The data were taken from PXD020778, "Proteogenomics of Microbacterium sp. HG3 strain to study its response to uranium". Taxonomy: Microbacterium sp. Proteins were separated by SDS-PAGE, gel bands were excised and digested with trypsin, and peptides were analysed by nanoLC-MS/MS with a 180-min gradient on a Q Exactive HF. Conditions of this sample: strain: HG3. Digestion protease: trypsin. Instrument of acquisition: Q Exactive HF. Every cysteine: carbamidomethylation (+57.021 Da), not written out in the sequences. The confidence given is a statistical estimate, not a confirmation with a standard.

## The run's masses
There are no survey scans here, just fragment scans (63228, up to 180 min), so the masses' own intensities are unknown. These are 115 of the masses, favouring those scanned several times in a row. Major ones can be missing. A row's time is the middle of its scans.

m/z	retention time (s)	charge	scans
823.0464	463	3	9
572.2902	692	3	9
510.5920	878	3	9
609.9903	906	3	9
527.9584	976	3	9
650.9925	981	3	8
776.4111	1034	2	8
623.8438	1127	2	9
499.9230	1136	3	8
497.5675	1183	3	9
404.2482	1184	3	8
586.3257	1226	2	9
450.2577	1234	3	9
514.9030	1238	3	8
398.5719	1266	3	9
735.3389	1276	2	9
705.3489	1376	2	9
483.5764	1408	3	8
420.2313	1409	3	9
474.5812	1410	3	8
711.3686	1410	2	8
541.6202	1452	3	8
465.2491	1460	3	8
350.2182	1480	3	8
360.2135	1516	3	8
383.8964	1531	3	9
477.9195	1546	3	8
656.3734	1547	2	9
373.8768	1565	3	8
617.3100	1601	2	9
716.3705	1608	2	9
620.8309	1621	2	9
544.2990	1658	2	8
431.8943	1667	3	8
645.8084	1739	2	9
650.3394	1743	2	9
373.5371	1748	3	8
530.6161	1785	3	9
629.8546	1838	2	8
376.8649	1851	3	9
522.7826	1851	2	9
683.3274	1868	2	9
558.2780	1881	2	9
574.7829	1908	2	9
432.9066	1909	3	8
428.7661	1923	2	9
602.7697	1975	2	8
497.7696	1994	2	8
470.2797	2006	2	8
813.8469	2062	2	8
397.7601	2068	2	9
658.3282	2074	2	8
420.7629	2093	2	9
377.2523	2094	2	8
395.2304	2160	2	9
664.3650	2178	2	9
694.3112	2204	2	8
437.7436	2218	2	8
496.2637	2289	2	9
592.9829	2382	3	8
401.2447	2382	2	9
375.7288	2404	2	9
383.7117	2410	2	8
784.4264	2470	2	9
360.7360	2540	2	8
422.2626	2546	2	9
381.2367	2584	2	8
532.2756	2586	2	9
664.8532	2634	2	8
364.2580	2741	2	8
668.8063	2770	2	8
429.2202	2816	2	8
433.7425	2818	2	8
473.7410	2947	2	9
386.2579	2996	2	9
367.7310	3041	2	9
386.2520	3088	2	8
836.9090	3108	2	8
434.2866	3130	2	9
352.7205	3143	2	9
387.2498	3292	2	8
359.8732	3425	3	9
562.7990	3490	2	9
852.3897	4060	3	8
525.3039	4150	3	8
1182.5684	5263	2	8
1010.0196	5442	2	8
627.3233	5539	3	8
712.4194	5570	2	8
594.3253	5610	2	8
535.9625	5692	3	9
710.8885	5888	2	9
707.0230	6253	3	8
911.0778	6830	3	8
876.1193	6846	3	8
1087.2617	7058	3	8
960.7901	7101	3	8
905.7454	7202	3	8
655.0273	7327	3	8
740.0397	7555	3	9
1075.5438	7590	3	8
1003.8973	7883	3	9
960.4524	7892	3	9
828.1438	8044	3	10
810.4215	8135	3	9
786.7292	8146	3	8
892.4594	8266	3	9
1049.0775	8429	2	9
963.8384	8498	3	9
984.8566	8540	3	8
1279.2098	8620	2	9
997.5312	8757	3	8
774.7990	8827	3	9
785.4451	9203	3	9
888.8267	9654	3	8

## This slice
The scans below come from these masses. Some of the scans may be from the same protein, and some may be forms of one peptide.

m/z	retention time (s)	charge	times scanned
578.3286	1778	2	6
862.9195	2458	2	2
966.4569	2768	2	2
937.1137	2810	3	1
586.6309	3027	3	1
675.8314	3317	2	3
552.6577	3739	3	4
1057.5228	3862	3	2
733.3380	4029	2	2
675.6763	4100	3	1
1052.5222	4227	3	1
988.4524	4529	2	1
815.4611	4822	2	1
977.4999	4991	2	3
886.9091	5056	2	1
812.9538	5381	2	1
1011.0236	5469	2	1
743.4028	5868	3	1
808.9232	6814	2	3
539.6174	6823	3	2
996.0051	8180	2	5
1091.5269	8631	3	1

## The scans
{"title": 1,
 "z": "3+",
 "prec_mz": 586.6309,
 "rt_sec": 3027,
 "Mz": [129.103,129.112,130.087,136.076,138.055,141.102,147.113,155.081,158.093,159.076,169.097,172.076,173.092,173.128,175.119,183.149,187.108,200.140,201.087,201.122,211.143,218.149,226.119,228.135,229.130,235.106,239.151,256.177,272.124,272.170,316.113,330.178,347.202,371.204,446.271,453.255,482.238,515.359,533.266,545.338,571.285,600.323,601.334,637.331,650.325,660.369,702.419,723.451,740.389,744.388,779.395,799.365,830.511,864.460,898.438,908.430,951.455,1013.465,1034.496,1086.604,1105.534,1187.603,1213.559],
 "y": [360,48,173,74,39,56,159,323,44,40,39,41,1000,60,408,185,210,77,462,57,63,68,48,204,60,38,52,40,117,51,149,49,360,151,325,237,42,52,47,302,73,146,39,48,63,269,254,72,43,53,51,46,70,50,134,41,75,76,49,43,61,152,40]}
Peptide: AEDVRPPEGFDVVTAR
Match probability: 99%
Assignments: {"immonium R": 129.11, "y1-NH3": 158.09, "a2": 173.09, "internal VT-CO": 173.13, "y1": 175.12, "b2": 201.09, "internal VT": 201.12, "y2-NH3": 229.13, "internal VR": 256.18, "b3": 316.11, "y3-NH3": 330.18, "y3": 347.20, "internal DVR": 371.20, "y4": 446.27, "y5": 545.34, "b5": 571.29, "b6-H2O": 650.33, "y6": 660.37, "y14²⁺": 779.40, "y8": 864.46, "b9": 951.46, "y11": 1187.60, "b11": 1213.56}
Probably co-isolated: RAPQFASFEAHIALAK [z=3] - y1 147.11, y2 218.15, b4 453.26, b5 600.32, y7 723.45, b10 1105.53

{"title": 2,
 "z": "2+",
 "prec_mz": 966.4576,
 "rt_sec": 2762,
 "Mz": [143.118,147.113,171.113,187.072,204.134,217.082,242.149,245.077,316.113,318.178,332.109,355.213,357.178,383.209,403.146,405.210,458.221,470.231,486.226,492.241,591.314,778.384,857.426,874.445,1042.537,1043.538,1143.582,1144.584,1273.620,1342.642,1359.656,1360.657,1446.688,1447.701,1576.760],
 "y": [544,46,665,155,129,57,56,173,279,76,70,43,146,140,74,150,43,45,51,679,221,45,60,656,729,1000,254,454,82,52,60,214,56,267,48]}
Peptide: AVADESSETPAPWVSSNGK
Match probability: 99%
Assignments: {"a2": 143.12, "y1": 147.11, "b2": 171.11, "internal AD": 187.07, "y2": 204.13, "internal ES": 217.08, "b3": 242.15, "internal DE": 245.08, "internal ADE": 316.11, "y3": 318.18, "internal DES": 332.11, "b4": 357.18, "internal PWV": 383.21, "internal ADES": 403.15, "y4": 405.21, "b5": 486.23, "y5": 492.24, "y6": 591.31, "y8-NH3": 857.43, "y8": 874.45, "y10": 1042.54, "y11": 1143.58, "y13-NH3": 1342.64, "y13": 1359.66, "y14": 1446.69}

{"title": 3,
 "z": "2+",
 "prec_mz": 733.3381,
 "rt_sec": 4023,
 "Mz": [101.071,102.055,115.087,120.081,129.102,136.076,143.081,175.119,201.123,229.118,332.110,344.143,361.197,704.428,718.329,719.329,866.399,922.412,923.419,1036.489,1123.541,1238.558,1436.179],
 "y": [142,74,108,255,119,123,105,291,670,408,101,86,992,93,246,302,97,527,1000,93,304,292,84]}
Peptide: VEDSLGFANGDWR
Match probability: 99%
Assignments: {"immonium E": 102.06, "immonium F": 120.08, "y1": 175.12, "a2": 201.12, "b2": 229.12, "internal EDS": 332.11, "b3": 344.14, "y2": 361.20, "y6": 718.33, "y8": 922.41}

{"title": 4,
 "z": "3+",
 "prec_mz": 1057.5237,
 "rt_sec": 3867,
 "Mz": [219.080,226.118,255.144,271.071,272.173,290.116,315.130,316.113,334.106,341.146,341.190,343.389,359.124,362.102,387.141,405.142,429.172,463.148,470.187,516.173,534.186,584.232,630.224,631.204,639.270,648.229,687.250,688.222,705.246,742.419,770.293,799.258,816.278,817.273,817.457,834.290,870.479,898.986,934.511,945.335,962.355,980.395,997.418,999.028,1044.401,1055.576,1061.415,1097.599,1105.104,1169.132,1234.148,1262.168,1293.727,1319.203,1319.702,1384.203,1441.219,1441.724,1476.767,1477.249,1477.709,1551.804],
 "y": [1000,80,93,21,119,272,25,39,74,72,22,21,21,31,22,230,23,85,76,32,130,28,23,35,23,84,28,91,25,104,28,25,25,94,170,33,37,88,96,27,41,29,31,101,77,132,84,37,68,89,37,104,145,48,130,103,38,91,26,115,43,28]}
Peptide: AM[Oxidation]ADENGEQVLEAYPSRPVQVQGLNSVPR
Match probability: 99%
Assignments: {"b2": 219.08, "b3-CH4SO": 226.12, "y2-NH3": 255.14, "y2": 272.17, "b3": 290.12, "internal GEQ": 315.13, "internal ADE": 316.11, "internal M[Oxidation]AD": 334.11, "b4-CH4SO": 341.15, "b4": 405.14, "internal NGEQ": 429.17, "internal M[Oxidation]ADE": 463.15, "b5-CH4SO": 470.19, "b5-H2O": 516.17, "b5": 534.19, "b6-CH4SO": 584.23, "b6-H2O": 630.22, "b6-NH3": 631.20, "b6": 648.23, "b7-H2O": 687.25, "b7-NH3": 688.22, "b7": 705.25, "y7": 742.42, "b8-CH4SO": 770.29, "b8-H2O": 816.28, "b8-NH3": 817.27, "y15²⁺": 817.46, "b8": 834.29, "y8": 870.48, "y16²⁺": 898.99, "y17²⁺": 934.51, "b9-NH3": 945.34, "b9": 962.36, "b10-CH4SO": 997.42, "y18²⁺": 999.03, "b10-NH3": 1044.40, "y19²⁺": 1055.58, "b10": 1061.42, "y10": 1097.60, "y20²⁺": 1105.10, "y21²⁺": 1169.13, "y23²⁺": 1262.17, "y12": 1293.73, "y24²⁺": 1319.20, "y24²⁺ M+1": 1319.70, "y26²⁺": 1441.22, "y26²⁺ M+1": 1441.72}

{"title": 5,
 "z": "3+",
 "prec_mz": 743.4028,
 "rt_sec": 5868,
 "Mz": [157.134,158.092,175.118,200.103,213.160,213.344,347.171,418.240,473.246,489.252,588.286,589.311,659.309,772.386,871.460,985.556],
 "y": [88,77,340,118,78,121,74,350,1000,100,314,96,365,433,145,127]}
Peptide: unknown
A peptide near this m/z would explain some peaks: AAGFAAVVSGAGPSVLVLADGPGSR [z=3] - y1 175.12, b3 200.10, b4 347.17, y5 473.25, y7 659.31, y9 871.46

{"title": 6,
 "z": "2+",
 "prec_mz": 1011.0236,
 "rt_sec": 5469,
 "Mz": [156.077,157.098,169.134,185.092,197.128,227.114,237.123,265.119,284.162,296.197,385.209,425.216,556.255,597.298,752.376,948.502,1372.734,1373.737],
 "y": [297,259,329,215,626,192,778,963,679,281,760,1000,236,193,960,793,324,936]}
Peptide: not identified

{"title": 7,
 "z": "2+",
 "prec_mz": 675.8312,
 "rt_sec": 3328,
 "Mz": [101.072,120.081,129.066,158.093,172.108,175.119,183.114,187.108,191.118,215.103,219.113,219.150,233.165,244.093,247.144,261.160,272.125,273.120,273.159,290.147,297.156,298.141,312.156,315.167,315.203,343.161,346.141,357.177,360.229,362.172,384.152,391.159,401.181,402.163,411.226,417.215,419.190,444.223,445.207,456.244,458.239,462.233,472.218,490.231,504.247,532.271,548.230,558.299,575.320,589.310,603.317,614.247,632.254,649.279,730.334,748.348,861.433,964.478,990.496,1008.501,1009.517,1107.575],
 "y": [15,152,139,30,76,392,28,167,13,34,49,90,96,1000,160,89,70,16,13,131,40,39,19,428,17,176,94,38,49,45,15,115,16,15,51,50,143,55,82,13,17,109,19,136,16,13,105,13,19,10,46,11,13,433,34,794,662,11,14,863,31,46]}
Peptide: AGDVFIVTEEDR
Match probability: 99%
Assignments: {"a2": 101.07, "immonium F": 120.08, "b2": 129.07, "y1-NH3": 158.09, "y1": 175.12, "internal DV-CO": 187.11, "internal DV": 215.10, "internal VF-CO": 219.15, "internal FI-CO": 233.17, "b3": 244.09, "internal VF": 247.14, "internal FI": 261.16, "internal GDV": 272.13, "y2-NH3": 273.12, "y2": 290.15, "a4": 315.17, "b4": 343.16, "internal VFI": 360.23, "internal DVF": 362.17, "y3-H2O": 401.18, "y3-NH3": 402.16, "y3": 419.19, "a5": 462.23, "b5-H2O": 472.22, "b5": 490.23, "y4": 548.23, "a6": 575.32, "b6": 603.32, "y5-NH3": 632.25, "y5": 649.28, "y6-H2O": 730.33, "y6": 748.35, "y7": 861.43, "y8-H2O": 990.50, "y8": 1008.50, "y9": 1107.58}

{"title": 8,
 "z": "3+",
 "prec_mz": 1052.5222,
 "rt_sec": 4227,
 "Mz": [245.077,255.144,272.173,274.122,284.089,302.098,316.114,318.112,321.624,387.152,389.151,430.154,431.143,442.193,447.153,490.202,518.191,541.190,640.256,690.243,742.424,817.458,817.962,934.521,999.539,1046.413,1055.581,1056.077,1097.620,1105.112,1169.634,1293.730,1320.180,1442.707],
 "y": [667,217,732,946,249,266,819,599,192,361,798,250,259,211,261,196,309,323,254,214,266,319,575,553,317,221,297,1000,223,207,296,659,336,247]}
Peptide: AMADENGEQ[Deamidated]VLEAYPSRPVQVQGLNSVPR
Match probability: 45%
Not ruled out: AMADEN[Deamidated]GEQVLEAYPSRPVQVQGLNSVPR (40%)
Assignments (first sequence): {"internal DE": 245.08, "y2-NH3": 255.14, "y2": 272.17, "b3": 274.12, "internal ADE": 316.11, "internal MAD": 318.11, "b4": 389.15, "internal MADE": 447.15, "a5": 490.20, "b5": 518.19, "y7": 742.42, "y15²⁺": 817.46, "y15²⁺ M+1": 817.96, "y17²⁺": 934.52, "b10": 1046.41, "y19²⁺": 1055.58, "y10": 1097.62, "y20²⁺": 1105.11, "y21²⁺": 1169.63, "y12": 1293.73, "b27²⁺": 1442.71}

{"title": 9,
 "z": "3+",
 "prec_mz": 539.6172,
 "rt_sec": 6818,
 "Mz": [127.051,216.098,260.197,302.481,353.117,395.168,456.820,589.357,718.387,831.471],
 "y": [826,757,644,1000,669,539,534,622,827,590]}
Peptide: GDVSGAVEALEESLLK
Match probability: 90%
Assignments: {"internal SGA": 216.10, "y2": 260.20, "y5": 589.36, "y6": 718.39, "y7": 831.47}

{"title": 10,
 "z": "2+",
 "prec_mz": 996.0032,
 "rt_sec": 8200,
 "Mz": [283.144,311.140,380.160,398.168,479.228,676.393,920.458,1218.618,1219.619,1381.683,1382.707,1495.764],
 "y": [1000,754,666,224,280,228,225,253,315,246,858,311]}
Peptide: FYSVIYNAIDEIESSLK
Match probability: 90%
Assignments: {"a2": 283.14, "b2": 311.14, "b3-H2O": 380.16, "b3": 398.17, "b4-H2O": 479.23, "y6": 676.39, "y8": 920.46, "y11": 1218.62, "y11 M+1": 1219.62, "y12": 1381.68}

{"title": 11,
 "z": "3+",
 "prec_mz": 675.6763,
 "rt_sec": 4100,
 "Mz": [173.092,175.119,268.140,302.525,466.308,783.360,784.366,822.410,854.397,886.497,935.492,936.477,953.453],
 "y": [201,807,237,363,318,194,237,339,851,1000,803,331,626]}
Peptide: [Gln->pyro-Glu]-QRPLSEQIHVAWYCVR
Match probability: 90%
Assignments: {"y1": 175.12, "b2": 268.14, "y5": 783.36, "b7": 822.41, "y6": 854.40, "b8": 935.49}

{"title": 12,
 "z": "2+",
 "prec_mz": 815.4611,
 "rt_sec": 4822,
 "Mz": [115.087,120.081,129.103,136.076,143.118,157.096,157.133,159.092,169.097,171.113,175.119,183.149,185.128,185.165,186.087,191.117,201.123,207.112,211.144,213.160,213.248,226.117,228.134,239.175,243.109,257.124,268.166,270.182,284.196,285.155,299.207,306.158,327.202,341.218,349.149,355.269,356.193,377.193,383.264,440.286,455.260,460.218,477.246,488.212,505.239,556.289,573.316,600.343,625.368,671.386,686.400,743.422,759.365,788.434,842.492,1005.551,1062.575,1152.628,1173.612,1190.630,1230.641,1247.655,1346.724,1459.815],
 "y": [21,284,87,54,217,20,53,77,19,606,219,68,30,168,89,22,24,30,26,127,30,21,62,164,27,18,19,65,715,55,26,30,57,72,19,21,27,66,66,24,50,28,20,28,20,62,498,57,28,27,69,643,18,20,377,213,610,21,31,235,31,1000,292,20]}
Peptide: AVIVGQGYVGLPVAMR
Match probability: 99%
Assignments: {"internal VG-CO": 129.10, "immonium Y": 136.08, "a2": 143.12, "internal VG": 157.10, "b2": 171.11, "y1": 175.12, "internal LP-CO": 183.15, "internal VI-CO": 185.17, "internal GQ": 186.09, "internal LP": 211.14, "internal VI": 213.16, "internal GQG": 243.11, "internal GLP": 268.17, "internal IVG": 270.18, "b3": 284.20, "internal VGQ": 285.16, "y2": 306.16, "internal QGY": 349.15, "a4": 355.27, "y3": 377.19, "b4": 383.26, "b5": 440.29, "y5-NH3": 556.29, "y5": 573.32, "b7": 625.37, "y6": 686.40, "y7": 743.42, "b8": 788.43, "y8": 842.49, "y9": 1005.55, "y10": 1062.58, "y11-NH3": 1173.61, "y11": 1190.63, "y12": 1247.66, "y13": 1346.72, "y14": 1459.82}

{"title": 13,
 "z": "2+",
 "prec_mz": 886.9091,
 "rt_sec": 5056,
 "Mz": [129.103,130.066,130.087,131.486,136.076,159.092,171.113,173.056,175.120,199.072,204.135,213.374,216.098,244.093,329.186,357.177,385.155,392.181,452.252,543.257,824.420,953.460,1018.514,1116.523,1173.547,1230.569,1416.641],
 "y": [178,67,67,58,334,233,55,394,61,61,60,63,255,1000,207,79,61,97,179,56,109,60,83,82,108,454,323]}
Peptide: DGAIWGGYEGDTVTFGK
Match probability: 99%
Assignments: {"y1-H2O": 129.10, "y1-NH3": 130.09, "immonium Y": 136.08, "immonium W": 159.09, "b2": 173.06, "y2": 204.14, "a3": 216.10, "b3": 244.09, "a4": 329.19, "b4": 357.18, "y4": 452.25, "b5": 543.26, "y8": 824.42, "y9": 953.46, "y10": 1116.52, "y11": 1173.55, "y12": 1230.57, "y13": 1416.64}

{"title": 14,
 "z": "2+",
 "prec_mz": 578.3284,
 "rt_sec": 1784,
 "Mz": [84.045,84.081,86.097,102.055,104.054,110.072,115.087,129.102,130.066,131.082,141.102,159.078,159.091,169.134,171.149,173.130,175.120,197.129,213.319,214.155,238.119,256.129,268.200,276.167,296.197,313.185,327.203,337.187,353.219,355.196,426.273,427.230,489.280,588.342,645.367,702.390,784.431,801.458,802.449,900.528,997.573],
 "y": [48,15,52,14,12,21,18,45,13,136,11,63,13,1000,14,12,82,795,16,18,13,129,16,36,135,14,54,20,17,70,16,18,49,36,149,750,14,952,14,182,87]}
Peptide: SAPVVGGVNVTR
Match probability: 99%
Assignments: {"a2": 131.08, "b2": 159.08, "internal PV-CO": 169.13, "y1": 175.12, "internal PV": 197.13, "b3-H2O": 238.12, "b3": 256.13, "y2": 276.17, "internal PVV": 296.20, "internal VNV": 313.19, "a4": 327.20, "b4-H2O": 337.19, "internal PVVG": 353.22, "b4": 355.20, "y4": 489.28, "y5": 588.34, "y6": 645.37, "y7": 702.39, "y8-NH3": 784.43, "y8": 801.46, "y9": 900.53, "y10": 997.57}

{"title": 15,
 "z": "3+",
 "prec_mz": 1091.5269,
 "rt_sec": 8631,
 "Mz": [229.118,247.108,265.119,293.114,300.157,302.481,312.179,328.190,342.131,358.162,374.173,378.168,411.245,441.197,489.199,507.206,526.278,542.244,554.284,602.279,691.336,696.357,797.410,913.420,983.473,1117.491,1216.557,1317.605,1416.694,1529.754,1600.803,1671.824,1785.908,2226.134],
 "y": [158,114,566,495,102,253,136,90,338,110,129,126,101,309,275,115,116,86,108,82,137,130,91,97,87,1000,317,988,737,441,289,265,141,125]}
Peptide: no peptide assigned
A peptide near this m/z would explain some peaks: EYVDLAADATPEDVLAALVTVGFEEEDVHR [z=3] - b2 293.11, y2 312.18, y3 411.25, b4 507.21, y9 1117.49, y10 1216.56, y11 1317.61, y13 1529.75, y14 1600.80, y15 1671.82

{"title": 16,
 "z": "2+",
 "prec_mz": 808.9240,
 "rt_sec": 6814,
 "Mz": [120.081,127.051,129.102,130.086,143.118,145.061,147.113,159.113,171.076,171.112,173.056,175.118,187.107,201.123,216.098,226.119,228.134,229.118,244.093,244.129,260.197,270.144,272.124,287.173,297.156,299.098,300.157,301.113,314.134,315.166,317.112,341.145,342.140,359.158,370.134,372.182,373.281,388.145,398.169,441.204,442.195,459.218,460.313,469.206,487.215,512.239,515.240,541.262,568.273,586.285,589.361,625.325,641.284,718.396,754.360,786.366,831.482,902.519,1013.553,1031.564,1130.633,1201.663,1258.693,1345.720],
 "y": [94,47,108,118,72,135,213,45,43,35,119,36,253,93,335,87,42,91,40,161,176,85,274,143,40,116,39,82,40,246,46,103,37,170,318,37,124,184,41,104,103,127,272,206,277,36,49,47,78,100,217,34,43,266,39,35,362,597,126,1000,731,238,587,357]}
The same neutral mass as scan 9, in a different charge state and at about the same time. The peaks in common include that scan's y2, y5, y6 and y7.
Peptide: GDVSGAVEALEESLLK
Match probability: 99%
Assignments: {"y1-H2O": 129.10, "y1-NH3": 130.09, "internal AV-CO": 143.12, "a2": 145.06, "y1": 147.11, "internal VS-CO": 159.11, "internal AV": 171.11, "b2": 173.06, "internal VS": 187.11, "internal SL": 201.12, "internal SGA": 216.10, "internal GAV": 228.13, "internal VE": 229.12, "a3": 244.13, "y2": 260.20, "b3": 272.12, "internal AVE": 300.16, "internal VSGA": 315.17, "b4-H2O": 341.15, "b4": 359.16, "y3": 373.28, "b5-H2O": 398.17, "a6": 459.22, "y4": 460.31, "b6-H2O": 469.21, "b6": 487.22, "b7-H2O": 568.27, "b7": 586.29, "y5": 589.36, "y6": 718.40, "b9": 786.37, "y7": 831.48, "y8": 902.52, "y9-H2O": 1013.55, "y9": 1031.56, "y10": 1130.63, "y11": 1201.66, "y12": 1258.69, "y13": 1345.72}

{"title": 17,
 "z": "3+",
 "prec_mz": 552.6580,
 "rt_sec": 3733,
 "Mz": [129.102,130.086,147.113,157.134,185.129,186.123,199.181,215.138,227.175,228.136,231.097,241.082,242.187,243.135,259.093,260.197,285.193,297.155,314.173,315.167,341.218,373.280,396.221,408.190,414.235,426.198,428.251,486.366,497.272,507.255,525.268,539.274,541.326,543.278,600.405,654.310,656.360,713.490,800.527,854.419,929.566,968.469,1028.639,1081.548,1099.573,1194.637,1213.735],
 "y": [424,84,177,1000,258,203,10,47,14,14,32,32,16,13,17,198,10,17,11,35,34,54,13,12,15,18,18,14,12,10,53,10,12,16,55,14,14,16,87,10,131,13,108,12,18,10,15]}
Peptide: ALEEGKVESLNLIIK
Match probability: 99%
Assignments: {"y1-H2O": 129.10, "y1-NH3": 130.09, "y1": 147.11, "a2": 157.13, "b2": 185.13, "internal GK": 186.12, "internal LI-CO": 199.18, "internal LE-CO": 215.14, "internal LI": 227.18, "internal LN": 228.14, "internal EE-CO": 231.10, "internal EE-H2O": 241.08, "y2-H2O": 242.19, "internal LE": 243.14, "internal EE": 259.09, "y2": 260.20, "internal GKV": 285.19, "internal EGK-H2O": 297.16, "b3": 314.17, "internal EGK": 315.17, "internal LNL": 341.22, "y3": 373.28, "internal EGKV": 414.24, "internal SLNL": 428.25, "y4": 486.37, "y5": 600.41, "y6": 713.49, "y7": 800.53, "y8": 929.57, "y9": 1028.64, "y11": 1213.74}

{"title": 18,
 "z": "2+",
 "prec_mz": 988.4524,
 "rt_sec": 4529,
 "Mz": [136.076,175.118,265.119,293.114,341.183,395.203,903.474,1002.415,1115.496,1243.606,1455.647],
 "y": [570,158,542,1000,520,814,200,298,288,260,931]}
Peptide: YEIDPDKLDEFTDYGR
Match probability: 90%
Assignments: {"immonium Y": 136.08, "y1": 175.12, "a2": 265.12, "b2": 293.11, "internal PDK": 341.18, "y3": 395.20, "y8": 1002.42, "y9": 1115.50, "y10": 1243.61}

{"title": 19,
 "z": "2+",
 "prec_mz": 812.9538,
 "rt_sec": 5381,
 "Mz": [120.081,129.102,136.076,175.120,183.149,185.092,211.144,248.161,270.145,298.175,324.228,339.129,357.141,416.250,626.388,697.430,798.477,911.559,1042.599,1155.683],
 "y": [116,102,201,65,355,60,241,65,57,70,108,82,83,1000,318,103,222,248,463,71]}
Peptide: GDSPILMLTAPIPATK
Match probability: 99%
Assignments: {"y1-H2O": 129.10, "internal PI-CO": 183.15, "internal SP": 185.09, "internal PI": 211.14, "y2": 248.16, "internal TAP": 270.15, "internal SPI": 298.18, "internal PIL": 324.23, "b4-H2O": 339.13, "b4": 357.14, "y4": 416.25, "y6": 626.39, "y7": 697.43, "y8": 798.48, "y9": 911.56, "y10": 1042.60, "y11": 1155.68}

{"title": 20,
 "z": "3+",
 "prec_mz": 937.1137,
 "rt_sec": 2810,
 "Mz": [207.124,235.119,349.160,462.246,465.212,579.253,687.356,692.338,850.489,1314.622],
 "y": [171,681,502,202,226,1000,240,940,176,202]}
Peptide: [Acetyl]-STPHNIPSFPAQTENSSVADSGDRPR
Match probability: 60%
Assignments: {"internal PH-CO": 207.12, "internal PH": 235.12, "internal PHN": 349.16, "internal PHNI": 462.25, "b4": 465.21, "b5": 579.25, "y6": 687.36, "b6": 692.34}

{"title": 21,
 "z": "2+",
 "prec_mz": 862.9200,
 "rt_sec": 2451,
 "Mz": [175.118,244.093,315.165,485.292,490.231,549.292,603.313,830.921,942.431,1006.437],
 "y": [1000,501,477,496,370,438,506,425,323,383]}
Relative to scan 7, the neutral mass is about 374.18 Da heavier. The peaks in common include scan 7's b3, b5, b6 and y1.
Peptide: AGDVFIVTEEDRM[Oxidation]AR
Match probability: 90%
Assignments: {"y1": 175.12, "b3": 244.09, "y4-CH4SO": 485.29, "b5": 490.23, "y4": 549.29, "b6": 603.31, "prec-CH4SO²⁺": 830.92, "y8-NH3": 1006.44}

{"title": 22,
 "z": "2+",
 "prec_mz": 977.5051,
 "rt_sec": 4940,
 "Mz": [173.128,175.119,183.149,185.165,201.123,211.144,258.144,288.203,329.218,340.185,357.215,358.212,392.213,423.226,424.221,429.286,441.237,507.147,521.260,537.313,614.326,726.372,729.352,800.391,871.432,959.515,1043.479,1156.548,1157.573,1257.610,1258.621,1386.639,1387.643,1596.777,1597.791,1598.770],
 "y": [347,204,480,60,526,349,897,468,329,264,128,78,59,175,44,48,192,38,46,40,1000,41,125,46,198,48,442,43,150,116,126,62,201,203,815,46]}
Peptide: no reliable match
A peptide near this m/z would explain some peaks: SLGVPIETIGDAADPNDLR [z=2] - y1 175.12, b2 201.12, b3 258.14, y2 288.20, b4 357.22, y5 614.33, y6 729.35, y7 800.39, y8 871.43, y10 1043.48, y12 1257.61, y15 1596.78

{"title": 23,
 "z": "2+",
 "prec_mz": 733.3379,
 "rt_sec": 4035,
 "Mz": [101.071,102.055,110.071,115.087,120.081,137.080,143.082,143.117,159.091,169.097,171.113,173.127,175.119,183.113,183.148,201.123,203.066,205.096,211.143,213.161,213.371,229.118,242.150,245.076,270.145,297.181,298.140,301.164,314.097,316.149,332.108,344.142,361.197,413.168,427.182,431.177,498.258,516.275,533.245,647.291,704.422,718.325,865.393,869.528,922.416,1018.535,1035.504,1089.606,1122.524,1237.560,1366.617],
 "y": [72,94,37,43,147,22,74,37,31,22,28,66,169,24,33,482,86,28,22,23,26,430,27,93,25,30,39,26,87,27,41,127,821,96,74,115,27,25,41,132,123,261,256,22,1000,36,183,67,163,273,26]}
Same precursor as scan 3 and at about the same time. Shared peaks include scan 3's b2, b3, y1, y2, y6 and y8.
Peptide: VEDSLGFANGDWR
Match probability: 99%
Assignments: {"immonium E": 102.06, "immonium F": 120.08, "internal LG-CO": 143.12, "immonium W": 159.09, "internal LG": 171.11, "y1": 175.12, "a2": 201.12, "internal DS": 203.07, "internal GF": 205.10, "b2": 229.12, "internal ED": 245.08, "internal EDS-H2O": 314.10, "a3": 316.15, "internal EDS": 332.11, "b3": 344.14, "y2": 361.20, "b4-H2O": 413.17, "b4": 431.18, "y4": 533.25, "y5": 647.29, "y6": 718.33, "y7": 865.39, "y8": 922.42, "y9": 1035.50, "y10": 1122.52, "y11": 1237.56}

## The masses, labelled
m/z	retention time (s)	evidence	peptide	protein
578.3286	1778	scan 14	SAPVVGGVNVTR	infB
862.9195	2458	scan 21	AGDVFIVTEEDRM[Oxidation]AR	infB
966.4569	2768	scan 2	AVADESSETPAPWVSSNGK	-
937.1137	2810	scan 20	[Acetyl]-STPHNIPSFPAQTENSSVADSGDRPR (uncertain)	-
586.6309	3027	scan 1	AEDVRPPEGFDVVTAR	-
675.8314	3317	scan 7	AGDVFIVTEEDR	infB
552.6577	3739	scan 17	ALEEGKVESLNLIIK	infB
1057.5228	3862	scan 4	AM[Oxidation]ADENGEQVLEAYPSRPVQVQGLNSVPR	infB
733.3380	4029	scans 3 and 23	VEDSLGFANGDWR	-
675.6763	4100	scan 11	[Gln->pyro-Glu]-QRPLSEQIHVAWYCVR	-
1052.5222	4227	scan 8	AMADENGEQ[Deamidated]VLEAYPSRPVQVQGLNSVPR (site uncertain)	infB
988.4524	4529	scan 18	YEIDPDKLDEFTDYGR	-
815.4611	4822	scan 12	AVIVGQGYVGLPVAMR	-
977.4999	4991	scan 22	no label	-
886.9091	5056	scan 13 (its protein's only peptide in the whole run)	DGAIWGGYEGDTVTFGK	SnoaL-like domain-containing protein (A0A4Y4B549) (rests on one peptide)
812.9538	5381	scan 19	GDSPILMLTAPIPATK	-
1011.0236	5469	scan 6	no label	-
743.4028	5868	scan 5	no label	-
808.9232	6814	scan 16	GDVSGAVEALEESLLK	infB
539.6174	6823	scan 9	GDVSGAVEALEESLLK	infB
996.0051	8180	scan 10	FYSVIYNAIDEIESSLK	infB
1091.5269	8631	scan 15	no label	-

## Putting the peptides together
- Scans 4, 7, 8, 9, 10, 14, 16, 17 and 21: 7 peptides of Translation initiation factor IF-2 (infB, A0AAJ5SH03, Microbacterium maritypicum). These scans cover residues 300-311, 636-679, 709-739 and 797-813 of its 919 residues.